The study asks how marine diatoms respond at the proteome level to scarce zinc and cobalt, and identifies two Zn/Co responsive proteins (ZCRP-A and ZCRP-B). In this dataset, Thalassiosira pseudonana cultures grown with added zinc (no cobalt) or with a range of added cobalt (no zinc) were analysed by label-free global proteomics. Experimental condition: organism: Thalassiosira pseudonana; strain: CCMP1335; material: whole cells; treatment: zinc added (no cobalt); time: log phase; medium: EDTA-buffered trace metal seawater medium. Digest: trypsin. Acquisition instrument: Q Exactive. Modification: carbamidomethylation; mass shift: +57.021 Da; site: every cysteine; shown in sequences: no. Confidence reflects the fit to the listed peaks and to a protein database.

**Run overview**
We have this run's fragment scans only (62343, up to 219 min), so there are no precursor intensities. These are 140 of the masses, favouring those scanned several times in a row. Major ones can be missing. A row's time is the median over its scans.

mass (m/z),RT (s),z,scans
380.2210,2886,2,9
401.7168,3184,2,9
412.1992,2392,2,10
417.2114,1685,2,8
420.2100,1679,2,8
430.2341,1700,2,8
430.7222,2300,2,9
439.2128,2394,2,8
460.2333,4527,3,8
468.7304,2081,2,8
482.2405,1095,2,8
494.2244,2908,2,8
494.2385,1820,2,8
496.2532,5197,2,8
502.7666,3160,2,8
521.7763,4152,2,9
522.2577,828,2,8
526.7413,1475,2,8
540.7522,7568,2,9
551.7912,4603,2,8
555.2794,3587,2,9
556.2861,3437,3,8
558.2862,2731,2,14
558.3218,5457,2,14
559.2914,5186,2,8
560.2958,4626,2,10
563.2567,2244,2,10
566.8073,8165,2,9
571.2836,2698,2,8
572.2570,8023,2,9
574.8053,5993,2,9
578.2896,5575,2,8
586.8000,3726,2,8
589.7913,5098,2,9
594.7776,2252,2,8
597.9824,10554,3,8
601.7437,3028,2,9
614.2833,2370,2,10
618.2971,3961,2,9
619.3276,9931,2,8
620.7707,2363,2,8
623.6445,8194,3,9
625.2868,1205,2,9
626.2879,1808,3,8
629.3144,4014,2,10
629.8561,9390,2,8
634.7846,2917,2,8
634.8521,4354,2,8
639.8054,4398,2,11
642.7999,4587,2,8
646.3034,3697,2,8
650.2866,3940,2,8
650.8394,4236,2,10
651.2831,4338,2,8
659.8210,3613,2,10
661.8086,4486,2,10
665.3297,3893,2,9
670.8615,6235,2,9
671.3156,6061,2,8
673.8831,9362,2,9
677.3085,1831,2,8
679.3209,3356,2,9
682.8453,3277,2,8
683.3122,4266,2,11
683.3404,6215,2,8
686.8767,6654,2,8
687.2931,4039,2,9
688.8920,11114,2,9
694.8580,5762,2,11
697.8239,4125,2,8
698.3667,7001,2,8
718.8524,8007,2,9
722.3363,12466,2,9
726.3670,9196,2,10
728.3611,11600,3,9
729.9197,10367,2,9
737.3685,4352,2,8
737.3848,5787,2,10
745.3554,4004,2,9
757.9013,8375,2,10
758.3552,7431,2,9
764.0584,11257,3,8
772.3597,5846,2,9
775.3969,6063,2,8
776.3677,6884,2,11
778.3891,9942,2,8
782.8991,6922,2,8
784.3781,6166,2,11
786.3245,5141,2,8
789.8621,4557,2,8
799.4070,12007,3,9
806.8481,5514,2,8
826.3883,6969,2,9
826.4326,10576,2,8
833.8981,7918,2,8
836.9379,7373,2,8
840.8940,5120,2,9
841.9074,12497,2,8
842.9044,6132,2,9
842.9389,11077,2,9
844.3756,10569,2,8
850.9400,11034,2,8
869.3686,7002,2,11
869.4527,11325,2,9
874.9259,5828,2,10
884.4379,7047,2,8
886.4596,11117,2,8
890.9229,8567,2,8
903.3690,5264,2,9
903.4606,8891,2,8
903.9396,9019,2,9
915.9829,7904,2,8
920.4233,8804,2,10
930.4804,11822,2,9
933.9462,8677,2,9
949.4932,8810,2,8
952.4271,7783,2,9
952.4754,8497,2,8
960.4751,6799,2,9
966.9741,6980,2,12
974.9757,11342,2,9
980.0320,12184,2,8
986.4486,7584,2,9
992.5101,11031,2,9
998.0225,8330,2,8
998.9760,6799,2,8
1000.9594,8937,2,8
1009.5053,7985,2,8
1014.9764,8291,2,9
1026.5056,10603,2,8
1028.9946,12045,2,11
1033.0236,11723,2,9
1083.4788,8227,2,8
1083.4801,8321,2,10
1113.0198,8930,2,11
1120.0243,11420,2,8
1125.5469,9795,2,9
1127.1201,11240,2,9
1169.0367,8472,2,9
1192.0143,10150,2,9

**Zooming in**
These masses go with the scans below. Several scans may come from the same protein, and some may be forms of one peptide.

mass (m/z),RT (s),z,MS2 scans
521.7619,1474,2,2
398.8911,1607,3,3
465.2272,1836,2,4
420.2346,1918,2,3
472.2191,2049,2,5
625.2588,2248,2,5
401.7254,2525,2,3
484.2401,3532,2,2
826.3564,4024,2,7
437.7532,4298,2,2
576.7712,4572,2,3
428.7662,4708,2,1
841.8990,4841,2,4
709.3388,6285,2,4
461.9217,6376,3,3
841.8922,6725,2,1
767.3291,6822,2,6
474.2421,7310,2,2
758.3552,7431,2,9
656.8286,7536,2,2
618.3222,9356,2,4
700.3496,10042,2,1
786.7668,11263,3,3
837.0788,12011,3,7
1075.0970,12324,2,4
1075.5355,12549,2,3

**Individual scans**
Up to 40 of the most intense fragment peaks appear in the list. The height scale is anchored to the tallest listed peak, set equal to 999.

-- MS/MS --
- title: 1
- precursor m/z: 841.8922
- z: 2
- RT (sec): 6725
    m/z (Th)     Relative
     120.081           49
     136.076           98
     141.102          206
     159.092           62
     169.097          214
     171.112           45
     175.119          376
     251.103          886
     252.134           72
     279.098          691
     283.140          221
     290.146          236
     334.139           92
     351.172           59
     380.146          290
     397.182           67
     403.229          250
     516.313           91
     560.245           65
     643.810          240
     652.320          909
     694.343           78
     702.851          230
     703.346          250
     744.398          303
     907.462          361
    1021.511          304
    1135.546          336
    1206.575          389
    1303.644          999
Candidate peptides: {"DYTPANNYNNLLDR": "high, 99%"}
Protein: Photosystem I P700 chlorophyll a apoprotein A1 (psaA, A0T0M8, Thalassiosira pseudonana)
Peaks accounted for: 136.076: immonium Y; 141.102: internal-PA-CO; 169.097: internal-PA; 175.119: y(1); 251.103: a(2); 279.098: b(2); 283.140: internal-PAN; 290.146: y(2); 380.146: b(3); 397.182: internal-PANN; 403.229: y(3); 516.313: y(4); 560.245: internal-PANNY; 643.810: y(11)-NH3 2+; 652.320: y(11) 2+; 702.851: y(12) 2+; 703.346: y(12) 2+ isotope; 744.398: y(6); 907.462: y(7); 1021.511: y(8); 1135.546: y(9); 1206.575: y(10); 1303.644: y(11)

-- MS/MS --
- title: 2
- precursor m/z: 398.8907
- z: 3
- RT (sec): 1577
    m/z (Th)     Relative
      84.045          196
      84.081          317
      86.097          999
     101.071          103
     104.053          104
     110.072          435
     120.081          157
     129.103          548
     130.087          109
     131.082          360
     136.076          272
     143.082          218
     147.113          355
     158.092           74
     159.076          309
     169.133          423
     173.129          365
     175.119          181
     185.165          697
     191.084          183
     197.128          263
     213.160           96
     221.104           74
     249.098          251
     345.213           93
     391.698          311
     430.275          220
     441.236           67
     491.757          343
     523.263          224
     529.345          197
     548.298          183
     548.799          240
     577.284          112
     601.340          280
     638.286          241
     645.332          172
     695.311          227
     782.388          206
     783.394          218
Candidate peptides: {"VLTVHNQQQK": "high, 99%"}
Protein: RL35, ribosomal protein 35 60S large ribosomal subunit (RL35, B8CAG2, Thalassiosira pseudonana)
Peaks accounted for: 84.045: immonium Q-NH3; 84.081: immonium K-NH3; 86.097: immonium L/I; 101.071: immonium Q; 110.072: immonium H; 129.103: y(1)-H2O; 130.087: y(1)-NH3; 147.113: y(1); 185.165: a(2); 213.160: b(2); 391.698: y(6) 2+; 441.236: y(7) 2+; 491.757: y(8) 2+; 548.298: y(9) 2+; 548.799: y(9) 2+ isotope; 645.332: y(5); 782.388: y(6)

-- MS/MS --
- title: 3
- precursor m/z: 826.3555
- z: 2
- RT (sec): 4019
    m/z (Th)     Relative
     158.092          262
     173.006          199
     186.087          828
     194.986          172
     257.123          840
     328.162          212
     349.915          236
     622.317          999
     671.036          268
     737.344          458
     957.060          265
Candidate peptides: {"NAAADDEEVDPSQYK": "fairly high, 90%"}
Protein: Lysine--tRNA ligase (THAPSDRAFT_29232, B8C7D6, Thalassiosira pseudonana)
Peaks accounted for: 158.092: a(2); 186.087: b(2); 257.123: b(3); 328.162: b(4); 622.317: y(5); 737.344: y(6)

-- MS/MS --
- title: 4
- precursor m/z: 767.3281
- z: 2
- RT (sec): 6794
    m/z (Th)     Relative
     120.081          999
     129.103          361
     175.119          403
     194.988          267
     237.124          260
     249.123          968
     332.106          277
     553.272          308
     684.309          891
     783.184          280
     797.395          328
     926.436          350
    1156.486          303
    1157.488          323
Candidate peptides: {"EFTDDEIMTNYR": "high, 99%"}
Protein: glutamate synthase (ferredoxin) (THAPSDRAFT_29861, B8CBI7, Thalassiosira pseudonana)
Peaks accounted for: 120.081: immonium F; 175.119: y(1); 249.123: a(2); 332.106: internal-TDD; 553.272: y(4); 684.309: y(5); 797.395: y(6); 926.436: y(7); 1156.486: y(9); 1157.488: y(9) isotope

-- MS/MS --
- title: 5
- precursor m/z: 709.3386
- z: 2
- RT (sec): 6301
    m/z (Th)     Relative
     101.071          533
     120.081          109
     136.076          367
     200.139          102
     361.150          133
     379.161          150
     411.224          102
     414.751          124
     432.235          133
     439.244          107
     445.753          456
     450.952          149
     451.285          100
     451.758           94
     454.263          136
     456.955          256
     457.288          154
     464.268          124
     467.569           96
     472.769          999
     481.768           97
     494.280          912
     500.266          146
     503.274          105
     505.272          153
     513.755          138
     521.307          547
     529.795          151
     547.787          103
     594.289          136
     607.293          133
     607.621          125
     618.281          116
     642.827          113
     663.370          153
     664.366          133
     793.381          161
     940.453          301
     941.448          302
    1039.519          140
Candidate peptides: {"YSQVFAQNFDAK": "fairly high, 90%"}
Protein: RS18, ribosomal protein 18 40S small ribosomal subunit (RS18, B8BTA9, Thalassiosira pseudonana)
Peaks accounted for: 101.071: immonium Q; 120.081: immonium F; 136.076: immonium Y; 200.139: y(2)-H2O; 361.150: b(3)-H2O; 379.161: b(3); 594.289: y(5); 607.293: b(5)-H2O; 793.381: y(7); 940.453: y(8); 1039.519: y(9)

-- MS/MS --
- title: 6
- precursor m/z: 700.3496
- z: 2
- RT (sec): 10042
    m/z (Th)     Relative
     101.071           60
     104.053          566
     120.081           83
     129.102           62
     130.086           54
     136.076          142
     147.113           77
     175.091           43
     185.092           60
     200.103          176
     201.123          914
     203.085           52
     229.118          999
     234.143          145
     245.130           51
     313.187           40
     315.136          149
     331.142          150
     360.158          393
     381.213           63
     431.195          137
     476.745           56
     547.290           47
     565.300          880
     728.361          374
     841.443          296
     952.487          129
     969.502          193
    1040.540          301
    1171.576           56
Candidate peptides: {"DLMAQLYPSFSK": "high, 99%"}
Protein: Photosystem I P700 chlorophyll a apoprotein A1 (psaA, A0T0M8, Thalassiosira pseudonana)
Peaks accounted for: 101.071: immonium Q; 104.053: immonium M; 120.081: immonium F; 129.102: y(1)-H2O; 130.086: y(1)-NH3; 136.076: immonium Y; 147.113: y(1); 175.091: internal-MA-CO; 185.092: internal-PS; 200.103: internal-AQ; 201.123: a(2); 203.085: internal-MA; 229.118: b(2); 234.143: y(2); 245.130: internal-LM; 313.187: internal-AQL; 331.142: internal-MAQ; 360.158: b(3); 381.213: y(3); 431.195: b(4); 476.745: y(8)-NH3 2+; 547.290: y(5)-H2O; 565.300: y(5); 728.361: y(6); 841.443: y(7); 969.502: y(8); 1040.540: y(9); 1171.576: y(10)

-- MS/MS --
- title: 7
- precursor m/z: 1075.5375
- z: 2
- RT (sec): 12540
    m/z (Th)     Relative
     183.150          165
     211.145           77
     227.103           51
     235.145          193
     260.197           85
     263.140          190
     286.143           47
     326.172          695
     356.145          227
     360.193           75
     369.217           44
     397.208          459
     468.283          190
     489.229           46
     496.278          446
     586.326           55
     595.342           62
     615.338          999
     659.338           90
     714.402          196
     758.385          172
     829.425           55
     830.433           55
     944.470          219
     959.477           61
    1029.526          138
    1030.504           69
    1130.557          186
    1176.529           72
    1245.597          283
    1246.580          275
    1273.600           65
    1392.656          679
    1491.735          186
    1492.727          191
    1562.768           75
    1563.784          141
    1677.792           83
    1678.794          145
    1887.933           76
Candidate peptides: {"VYPLDAVFDTAEDVPEEIK": "fairly high, 90%"}
Protein: Enoyl-reductase [NADH] (EAR1, B8BXA1, Thalassiosira pseudonana)
Peaks accounted for: 183.150: internal-PL-CO; 211.145: internal-PL; 227.103: internal-PE; 235.145: a(2); 260.197: y(2); 263.140: b(2); 286.143: internal-DAV; 326.172: internal-PLD; 356.145: internal-PEE; 360.193: b(3); 397.208: internal-PLDA; 496.278: internal-PLDAV; 615.338: y(5); 659.338: b(6); 714.402: y(6); 829.425: y(7); 830.433: y(7) isotope; 944.470: y(17) 2+; 1029.526: y(9); 1130.557: y(10); 1245.597: y(11); 1392.656: y(12); 1491.735: y(13); 1492.727: y(13) isotope; 1562.768: y(14); 1563.784: y(14) isotope; 1677.792: y(15); 1678.794: y(15) isotope; 1887.933: y(17)

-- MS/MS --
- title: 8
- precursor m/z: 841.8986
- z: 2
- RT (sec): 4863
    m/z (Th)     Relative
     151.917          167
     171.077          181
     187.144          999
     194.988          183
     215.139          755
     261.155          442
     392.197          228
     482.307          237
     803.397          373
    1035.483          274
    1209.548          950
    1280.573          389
Candidate peptides: {"TLSTASSESDAQLMGGK": "fairly high, 90%"}
Protein: Cytochrome c-552/DMSO reductase-like haem-binding domain-containing protein (THAPSDRAFT_21306, B8BUJ6, Thalassiosira pseudonana)
Peaks accounted for: 187.144: a(2); 215.139: b(2); 261.155: y(3); 392.197: y(4); 1035.483: y(10); 1209.548: y(12); 1280.573: y(13)

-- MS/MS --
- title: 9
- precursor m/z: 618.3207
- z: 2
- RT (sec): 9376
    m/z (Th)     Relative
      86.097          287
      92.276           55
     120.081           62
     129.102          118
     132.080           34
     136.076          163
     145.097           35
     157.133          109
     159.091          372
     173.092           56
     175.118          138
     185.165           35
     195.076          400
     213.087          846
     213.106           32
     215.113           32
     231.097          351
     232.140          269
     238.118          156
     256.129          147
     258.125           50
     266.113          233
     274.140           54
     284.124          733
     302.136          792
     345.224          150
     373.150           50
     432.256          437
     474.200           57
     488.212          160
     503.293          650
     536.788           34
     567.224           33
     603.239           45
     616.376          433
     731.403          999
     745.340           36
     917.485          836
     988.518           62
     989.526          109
Candidate peptides: unassigned

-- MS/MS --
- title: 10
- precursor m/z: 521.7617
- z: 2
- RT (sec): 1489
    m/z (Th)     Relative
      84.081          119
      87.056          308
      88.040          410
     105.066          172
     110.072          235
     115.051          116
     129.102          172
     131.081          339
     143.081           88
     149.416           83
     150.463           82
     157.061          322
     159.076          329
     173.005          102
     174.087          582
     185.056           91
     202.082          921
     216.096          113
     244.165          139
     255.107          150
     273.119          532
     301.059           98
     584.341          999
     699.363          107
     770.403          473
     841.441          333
Candidate peptides: {"NSAADPATAPK": "high, 99%"}
Protein: ornithine carbamoyltransferase (THAPSDRAFT_997, B8BT16, Thalassiosira pseudonana)
Peaks accounted for: 84.081: immonium K-NH3; 87.056: a(1); 88.040: immonium D; 129.102: y(1)-H2O; 131.081: internal-SA-CO; 143.081: internal-AA; 159.076: internal-SA; 174.087: a(2); 185.056: b(2)-NH3; 202.082: b(2); 244.165: y(2); 255.107: b(3)-H2O; 273.119: b(3); 584.341: y(6); 699.363: y(7); 770.403: y(8); 841.441: y(9)

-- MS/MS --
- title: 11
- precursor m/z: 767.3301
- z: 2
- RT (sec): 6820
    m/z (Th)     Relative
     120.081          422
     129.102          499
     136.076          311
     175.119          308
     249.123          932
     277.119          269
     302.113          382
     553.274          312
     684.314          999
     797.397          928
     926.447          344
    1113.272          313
Same precursor as scan 4 and at about the same time. Shared peaks include that scan's y(1), y(4), y(5), y(6) and y(7).
Candidate peptides: {"EFTDDEIMTNYR": "high, 99%"}
Protein: glutamate synthase (ferredoxin) (THAPSDRAFT_29861, B8CBI7, Thalassiosira pseudonana)
Peaks accounted for: 120.081: immonium F; 136.076: immonium Y; 175.119: y(1); 249.123: a(2); 277.119: b(2); 553.274: y(4); 684.314: y(5); 797.397: y(6); 926.447: y(7)

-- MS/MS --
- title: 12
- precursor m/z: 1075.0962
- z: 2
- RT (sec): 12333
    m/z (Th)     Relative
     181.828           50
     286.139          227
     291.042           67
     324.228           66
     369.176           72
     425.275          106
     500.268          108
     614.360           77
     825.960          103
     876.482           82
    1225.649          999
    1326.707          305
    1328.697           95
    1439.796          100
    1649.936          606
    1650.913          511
Candidate peptides: {"GLDLTPLLTPASELNPTAGIR": "fairly high, 90%"}
Protein: glutamate synthase (ferredoxin) (THAPSDRAFT_29861, B8CBI7, Thalassiosira pseudonana)
Peaks accounted for: 286.139: b(3); 324.228: internal-PLL; 425.275: internal-LTPL; 500.268: b(5); 614.360: y(6); 1225.649: y(12); 1326.707: y(13); 1439.796: y(14); 1649.936: y(16)

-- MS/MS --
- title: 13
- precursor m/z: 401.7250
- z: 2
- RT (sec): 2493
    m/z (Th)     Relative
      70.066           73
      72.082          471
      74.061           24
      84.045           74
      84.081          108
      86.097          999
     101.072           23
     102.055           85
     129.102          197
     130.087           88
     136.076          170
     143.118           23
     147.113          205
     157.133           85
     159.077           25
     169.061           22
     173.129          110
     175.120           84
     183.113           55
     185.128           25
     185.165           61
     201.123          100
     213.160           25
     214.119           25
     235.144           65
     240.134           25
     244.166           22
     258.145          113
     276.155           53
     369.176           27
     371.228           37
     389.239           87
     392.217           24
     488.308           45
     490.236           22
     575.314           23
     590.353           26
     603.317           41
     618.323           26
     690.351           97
Candidate peptides: none found

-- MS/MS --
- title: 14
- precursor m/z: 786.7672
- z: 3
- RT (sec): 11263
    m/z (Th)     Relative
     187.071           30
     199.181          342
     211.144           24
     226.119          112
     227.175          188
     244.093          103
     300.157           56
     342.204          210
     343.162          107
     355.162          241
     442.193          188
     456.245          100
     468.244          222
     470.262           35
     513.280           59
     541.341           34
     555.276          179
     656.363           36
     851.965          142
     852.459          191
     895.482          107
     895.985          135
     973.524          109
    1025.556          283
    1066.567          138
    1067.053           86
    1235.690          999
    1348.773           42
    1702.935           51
Candidate peptides: {"LLDAGVSPQEIPLPHEFLINR": "fairly high, 90%"}
Protein: Photosystem I P700 chlorophyll a apoprotein A1 (psaA, A0T0M8, Thalassiosira pseudonana)
Peaks accounted for: 187.071: internal-DA; 199.181: a(2); 211.144: internal-IP; 226.119: internal-PQ; 227.175: b(2); 244.093: internal-DAG; 300.157: internal-LDA; 342.204: b(3); 343.162: internal-DAGV; 355.162: internal-PQE; 442.193: internal-SPQE; 456.245: y(7)-NH3 2+; 468.244: internal-PQEI; 470.262: b(5); 513.280: y(8) 2+; 656.363: b(7); 851.965: y(14) 2+; 852.459: y(14) 2+ isotope; 895.482: y(15) 2+; 895.985: y(15) 2+ isotope; 973.524: y(17) 2+; 1025.556: y(8); 1066.567: y(19) 2+; 1235.690: y(10); 1348.773: y(11); 1702.935: y(14)

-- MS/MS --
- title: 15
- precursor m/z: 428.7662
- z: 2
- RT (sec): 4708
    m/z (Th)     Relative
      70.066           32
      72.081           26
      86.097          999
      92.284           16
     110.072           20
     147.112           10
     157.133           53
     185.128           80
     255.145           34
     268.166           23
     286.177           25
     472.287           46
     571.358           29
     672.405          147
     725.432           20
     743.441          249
Candidate peptides: {"LATSVIPR": "low, 40%", "LTASVIPR": "very low, 5%"}
Peaks accounted for (best match): 70.066: immonium P; 72.081: immonium V; 86.097: immonium L/I; 157.133: a(2); 185.128: b(2); 255.145: y(2)-NH3; 268.166: b(3)-H2O; 286.177: b(3); 571.358: y(5); 672.405: y(6); 725.432: y(7)-H2O; 743.441: y(7)

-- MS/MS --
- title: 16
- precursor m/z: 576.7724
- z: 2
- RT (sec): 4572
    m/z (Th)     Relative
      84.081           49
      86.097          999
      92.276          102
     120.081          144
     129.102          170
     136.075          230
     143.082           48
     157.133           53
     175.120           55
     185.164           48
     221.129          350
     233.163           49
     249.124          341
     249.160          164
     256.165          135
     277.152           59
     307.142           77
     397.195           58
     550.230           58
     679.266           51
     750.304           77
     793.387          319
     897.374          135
Candidate peptides: {"AAIFAEAGDCK": "high, 99%"}
Protein: glutamate synthase (ferredoxin) (THAPSDRAFT_29861, B8CBI7, Thalassiosira pseudonana)
Peaks accounted for: 84.081: immonium K-NH3; 86.097: immonium L/I; 120.081: immonium F; 129.102: y(1)-H2O; 143.082: b(2); 256.165: b(3); 307.142: y(2); 550.230: y(5); 679.266: y(6); 750.304: y(7); 897.374: y(8)

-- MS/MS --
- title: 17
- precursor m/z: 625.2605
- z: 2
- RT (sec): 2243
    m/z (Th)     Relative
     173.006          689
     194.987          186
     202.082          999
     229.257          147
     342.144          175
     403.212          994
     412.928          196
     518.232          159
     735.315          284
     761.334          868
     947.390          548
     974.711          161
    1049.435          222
Candidate peptides: {"SNTGEGGEDPMR": "fairly high, 90%"}
Protein: glutamate synthase (ferredoxin) (THAPSDRAFT_29861, B8CBI7, Thalassiosira pseudonana)
Peaks accounted for: 202.082: b(2); 342.144: b(4)-H2O; 403.212: y(3); 947.390: y(9)

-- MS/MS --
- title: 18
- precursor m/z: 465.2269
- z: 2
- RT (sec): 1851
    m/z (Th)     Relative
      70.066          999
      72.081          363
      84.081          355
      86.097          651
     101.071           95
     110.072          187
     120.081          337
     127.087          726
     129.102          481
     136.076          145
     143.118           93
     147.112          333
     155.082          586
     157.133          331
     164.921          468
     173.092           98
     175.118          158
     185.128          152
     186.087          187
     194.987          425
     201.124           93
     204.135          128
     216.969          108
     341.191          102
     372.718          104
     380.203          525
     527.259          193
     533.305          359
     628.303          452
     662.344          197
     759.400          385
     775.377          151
Candidate peptides: {"GPFTGEGHK": "high, 99%"}
Protein: Photosystem I P700 chlorophyll a apoprotein A1 (psaA, A0T0M8, Thalassiosira pseudonana)
Peaks accounted for: 70.066: immonium P; 84.081: immonium K-NH3; 110.072: immonium H; 120.081: immonium F; 127.087: a(2); 129.102: y(1)-H2O; 147.112: y(1); 155.082: b(2); 341.191: y(3); 527.259: y(5); 628.303: y(6); 775.377: y(7)

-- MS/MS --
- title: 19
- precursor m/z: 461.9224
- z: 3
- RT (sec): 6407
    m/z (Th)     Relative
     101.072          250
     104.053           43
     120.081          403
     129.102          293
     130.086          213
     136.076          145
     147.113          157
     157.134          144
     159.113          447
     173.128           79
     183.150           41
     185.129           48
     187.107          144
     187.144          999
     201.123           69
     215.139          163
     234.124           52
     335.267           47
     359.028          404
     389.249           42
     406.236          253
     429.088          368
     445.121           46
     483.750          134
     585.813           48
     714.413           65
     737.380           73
Candidate peptides: unidentified

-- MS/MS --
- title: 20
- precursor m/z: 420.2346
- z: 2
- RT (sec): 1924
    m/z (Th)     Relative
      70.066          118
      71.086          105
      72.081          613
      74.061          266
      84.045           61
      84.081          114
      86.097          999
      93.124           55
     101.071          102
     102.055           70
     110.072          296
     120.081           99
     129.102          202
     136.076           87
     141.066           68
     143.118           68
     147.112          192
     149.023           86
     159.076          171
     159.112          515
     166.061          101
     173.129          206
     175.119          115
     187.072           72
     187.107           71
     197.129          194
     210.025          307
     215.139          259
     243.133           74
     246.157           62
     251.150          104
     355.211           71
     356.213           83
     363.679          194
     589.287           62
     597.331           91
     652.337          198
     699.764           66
Candidate peptides: {"EILEAHK": "low, 60%"}
Protein: Photosystem I P700 chlorophyll a apoprotein A1 (psaA, A0T0M8, Thalassiosira pseudonana), if the peptide is right
Peaks accounted for: 84.045: immonium E-H2O; 84.081: immonium K-NH3; 86.097: immonium L/I; 102.055: a(1); 110.072: immonium H; 129.102: y(1)-H2O; 147.112: y(1); 215.139: a(2); 243.133: b(2); 355.211: y(3); 356.213: b(3); 597.331: y(5)

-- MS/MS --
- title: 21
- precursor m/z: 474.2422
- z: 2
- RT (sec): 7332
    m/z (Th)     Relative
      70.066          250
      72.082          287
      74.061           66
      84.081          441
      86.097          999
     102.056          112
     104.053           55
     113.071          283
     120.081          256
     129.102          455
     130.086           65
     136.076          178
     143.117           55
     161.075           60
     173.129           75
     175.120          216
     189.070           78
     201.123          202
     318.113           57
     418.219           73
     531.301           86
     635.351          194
Candidate peptides: {"GMEVIGWR": "high, 98%"}
Protein: glutamate synthase (ferredoxin) (THAPSDRAFT_29861, B8CBI7, Thalassiosira pseudonana)
Peaks accounted for: 72.082: immonium V; 86.097: immonium L/I; 102.056: immonium E; 104.053: immonium M; 161.075: a(2); 175.120: y(1); 189.070: b(2); 318.113: b(3); 418.219: y(3); 531.301: y(4)

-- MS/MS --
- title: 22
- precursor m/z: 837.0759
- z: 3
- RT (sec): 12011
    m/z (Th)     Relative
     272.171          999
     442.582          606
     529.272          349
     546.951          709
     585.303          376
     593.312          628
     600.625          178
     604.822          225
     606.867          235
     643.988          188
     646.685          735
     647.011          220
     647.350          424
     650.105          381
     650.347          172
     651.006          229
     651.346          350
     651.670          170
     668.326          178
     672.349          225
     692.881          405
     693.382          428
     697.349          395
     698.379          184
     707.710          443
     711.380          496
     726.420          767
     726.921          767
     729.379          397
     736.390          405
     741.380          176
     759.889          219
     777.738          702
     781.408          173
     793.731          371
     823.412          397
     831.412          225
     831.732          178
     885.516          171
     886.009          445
Candidate peptides: no reliable match

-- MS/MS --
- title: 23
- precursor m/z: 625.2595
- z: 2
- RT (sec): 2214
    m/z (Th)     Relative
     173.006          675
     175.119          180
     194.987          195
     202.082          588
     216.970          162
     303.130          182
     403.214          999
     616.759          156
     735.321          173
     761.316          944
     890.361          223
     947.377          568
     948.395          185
The same precursor as scan 17 and at about the same time. Shared peaks include that scan's b(2), y(3) and y(9).
Candidate peptides: {"SNTGEGGEDPMR": "high, 99%"}
Protein: glutamate synthase (ferredoxin) (THAPSDRAFT_29861, B8CBI7, Thalassiosira pseudonana)
Peaks accounted for: 175.119: y(1); 202.082: b(2); 303.130: b(3); 403.214: y(3); 761.316: y(7); 890.361: y(8); 947.377: y(9)

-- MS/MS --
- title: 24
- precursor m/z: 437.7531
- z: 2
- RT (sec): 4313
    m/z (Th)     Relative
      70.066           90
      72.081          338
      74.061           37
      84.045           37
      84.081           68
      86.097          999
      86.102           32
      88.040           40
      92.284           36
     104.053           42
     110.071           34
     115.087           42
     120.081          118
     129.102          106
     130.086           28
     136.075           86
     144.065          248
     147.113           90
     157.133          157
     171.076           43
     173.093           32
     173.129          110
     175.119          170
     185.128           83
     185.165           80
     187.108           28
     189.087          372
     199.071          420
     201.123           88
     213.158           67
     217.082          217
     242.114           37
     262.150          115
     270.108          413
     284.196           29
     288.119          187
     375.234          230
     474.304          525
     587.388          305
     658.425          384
Candidate peptides: {"DTALVLSR": "high, 99%"}
Protein: ornithine carbamoyltransferase (THAPSDRAFT_997, B8BT16, Thalassiosira pseudonana)
Peaks accounted for: 72.081: immonium V; 74.061: immonium T; 86.097: immonium L/I; 88.040: a(1); 157.133: internal-AL-CO; 173.093: internal-TA; 173.129: internal-LS-CO; 175.119: y(1); 185.128: internal-AL; 185.165: internal-LV-CO; 189.087: a(2); 199.071: b(2)-H2O; 201.123: internal-LS; 213.158: internal-LV; 217.082: b(2); 262.150: y(2); 270.108: b(3)-H2O; 284.196: internal-ALV; 288.119: b(3); 375.234: y(3); 474.304: y(4); 587.388: y(5); 658.425: y(6)

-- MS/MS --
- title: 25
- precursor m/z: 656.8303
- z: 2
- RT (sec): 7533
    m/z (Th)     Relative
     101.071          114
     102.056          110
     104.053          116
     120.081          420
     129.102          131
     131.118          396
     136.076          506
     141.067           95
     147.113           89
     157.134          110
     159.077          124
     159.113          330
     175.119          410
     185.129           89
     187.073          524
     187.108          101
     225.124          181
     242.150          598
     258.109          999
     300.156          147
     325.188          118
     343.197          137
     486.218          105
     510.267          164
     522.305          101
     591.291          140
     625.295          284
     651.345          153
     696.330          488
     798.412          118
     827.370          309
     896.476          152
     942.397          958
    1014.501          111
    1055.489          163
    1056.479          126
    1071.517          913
Candidate peptides: {"IQGTDFEALYR": "high, 99%"}
Protein: glutamate synthase (ferredoxin) (THAPSDRAFT_29861, B8CBI7, Thalassiosira pseudonana)
Peaks accounted for: 101.071: immonium Q; 102.056: immonium E; 120.081: immonium F; 136.076: immonium Y; 175.119: y(1); 225.124: b(2)-NH3; 242.150: b(2); 522.305: y(4); 651.345: y(5); 798.412: y(6); 1014.501: y(8); 1071.517: y(9)

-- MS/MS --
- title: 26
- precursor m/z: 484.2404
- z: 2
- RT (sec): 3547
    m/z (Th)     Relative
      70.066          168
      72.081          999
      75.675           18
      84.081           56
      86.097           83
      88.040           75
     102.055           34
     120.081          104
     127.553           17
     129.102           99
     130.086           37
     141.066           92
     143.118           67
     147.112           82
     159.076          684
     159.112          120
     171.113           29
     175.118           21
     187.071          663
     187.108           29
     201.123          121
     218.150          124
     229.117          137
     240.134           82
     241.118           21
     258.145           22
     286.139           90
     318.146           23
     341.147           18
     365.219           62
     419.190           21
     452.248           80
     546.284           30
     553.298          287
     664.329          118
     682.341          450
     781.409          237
Candidate peptides: {"DAVETSFAK": "high, 99%"}
Protein: Photosystem I P700 chlorophyll a apoprotein A1 (psaA, A0T0M8, Thalassiosira pseudonana)
Peaks accounted for: 72.081: immonium V; 84.081: immonium K-NH3; 88.040: a(1); 102.055: immonium E; 120.081: immonium F; 129.102: y(1)-H2O; 130.086: y(1)-NH3; 143.118: internal-AV-CO; 147.112: y(1); 159.076: a(2); 171.113: internal-AV; 187.071: b(2); 201.123: y(2)-NH3; 218.150: y(2); 229.117: internal-VE; 258.145: a(3); 286.139: b(3); 365.219: y(3); 452.248: y(4); 553.298: y(5); 664.329: y(6)-H2O; 682.341: y(6); 781.409: y(7)

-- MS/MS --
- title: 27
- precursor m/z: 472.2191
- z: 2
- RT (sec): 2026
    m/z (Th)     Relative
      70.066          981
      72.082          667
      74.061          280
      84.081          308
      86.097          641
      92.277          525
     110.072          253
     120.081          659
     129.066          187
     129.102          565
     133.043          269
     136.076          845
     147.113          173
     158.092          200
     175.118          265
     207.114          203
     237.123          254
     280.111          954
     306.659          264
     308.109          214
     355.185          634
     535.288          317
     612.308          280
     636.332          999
Candidate peptides: {"CFTGTTTR": "medium, 65%"}
Protein: glutamate synthase (ferredoxin) (THAPSDRAFT_29861, B8CBI7, Thalassiosira pseudonana), if the peptide is right
Peaks accounted for: 74.061: immonium T; 120.081: immonium F; 133.043: a(1); 158.092: y(1)-NH3; 175.118: y(1); 280.111: a(2); 308.109: b(2); 535.288: y(5); 636.332: y(6)

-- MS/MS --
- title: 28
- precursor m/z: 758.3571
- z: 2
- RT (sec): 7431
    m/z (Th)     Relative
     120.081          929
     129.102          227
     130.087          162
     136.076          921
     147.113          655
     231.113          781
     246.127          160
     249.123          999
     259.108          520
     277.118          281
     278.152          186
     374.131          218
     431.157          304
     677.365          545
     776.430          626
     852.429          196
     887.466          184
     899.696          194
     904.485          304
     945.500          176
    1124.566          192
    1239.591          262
Candidate peptides: {"EFDGYQVNATLMK": "high, 99%"}
Protein: ornithine carbamoyltransferase (THAPSDRAFT_997, B8BT16, Thalassiosira pseudonana)
Peaks accounted for: 120.081: immonium F; 129.102: y(1)-H2O; 130.087: y(1)-NH3; 136.076: immonium Y; 147.113: y(1); 249.123: a(2); 259.108: b(2)-H2O; 277.118: b(2); 278.152: y(2); 374.131: b(3)-H2O; 431.157: b(4)-H2O; 677.365: y(6); 776.430: y(7); 887.466: y(8)-NH3; 904.485: y(8); 1124.566: y(10); 1239.591: y(11)

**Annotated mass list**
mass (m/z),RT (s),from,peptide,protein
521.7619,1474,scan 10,NSAADPATAPK,ornithine carbamoyltransferase (B8BT16)
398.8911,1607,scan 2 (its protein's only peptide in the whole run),VLTVHNQQQK,RL35 (rests on one peptide)
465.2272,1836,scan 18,GPFTGEGHK,psaA
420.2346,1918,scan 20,EILEAHK (uncertain),"psaA, if the peptide is right"
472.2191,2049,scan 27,CFTGTTTR (uncertain),"glutamate synthase (ferredoxin) (B8CBI7), if the peptide is right"
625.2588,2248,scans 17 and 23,SNTGEGGEDPMR,glutamate synthase (ferredoxin) (B8CBI7)
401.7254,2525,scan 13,no label,-
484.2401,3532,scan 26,DAVETSFAK,psaA
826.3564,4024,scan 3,NAAADDEEVDPSQYK,Lysine--tRNA ligase (B8C7D6)
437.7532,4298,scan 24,DTALVLSR,ornithine carbamoyltransferase (B8BT16)
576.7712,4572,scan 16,AAIFAEAGDCK,glutamate synthase (ferredoxin) (B8CBI7)
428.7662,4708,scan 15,LATSVIPR (only a guess),-
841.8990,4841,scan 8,TLSTASSESDAQLMGGK,Cytochrome c-552/DMSO reductase-like haem-binding domain-containing protein (B8BUJ6)
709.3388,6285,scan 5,YSQVFAQNFDAK,RS18
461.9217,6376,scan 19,no label,-
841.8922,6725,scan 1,DYTPANNYNNLLDR,psaA
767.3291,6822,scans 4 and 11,EFTDDEIMTNYR,glutamate synthase (ferredoxin) (B8CBI7)
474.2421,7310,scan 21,GMEVIGWR,glutamate synthase (ferredoxin) (B8CBI7)
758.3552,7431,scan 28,EFDGYQVNATLMK,ornithine carbamoyltransferase (B8BT16)
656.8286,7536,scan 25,IQGTDFEALYR,glutamate synthase (ferredoxin) (B8CBI7)
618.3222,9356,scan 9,no label,-
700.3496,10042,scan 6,DLMAQLYPSFSK,psaA
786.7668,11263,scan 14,LLDAGVSPQEIPLPHEFLINR,psaA
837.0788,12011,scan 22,no label,-
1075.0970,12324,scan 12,GLDLTPLLTPASELNPTAGIR,glutamate synthase (ferredoxin) (B8CBI7)
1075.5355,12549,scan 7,VYPLDAVFDTAEDVPEEIK,EAR1

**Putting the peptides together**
- Scans 1, 6, 14, 18 and 26: 5 peptides of Photosystem I P700 chlorophyll a apoprotein A1 (psaA, A0T0M8, Thalassiosira pseudonana). These scans cover residues 20-28, 227-259, 331-339 and 416-429 of its 752 residues. Scan 20 may belong here too.
- Scans 4, 11, 12, 16, 17, 21, 23 and 25: 6 peptides of glutamate synthase (ferredoxin) (THAPSDRAFT_29861, B8CBI7, Thalassiosira pseudonana). These scans cover residues 113-120, 670-680, 721-732, 781-791, 923-934 and 1217-1237 of its 1520 residues. Scan 27 may belong here too.
- Scans 10, 24 and 28: 3 peptides of ornithine carbamoyltransferase (THAPSDRAFT_997, B8BT16, Thalassiosira pseudonana). These scans cover residues 71-81, 132-139 and 287-299 of its 352 residues.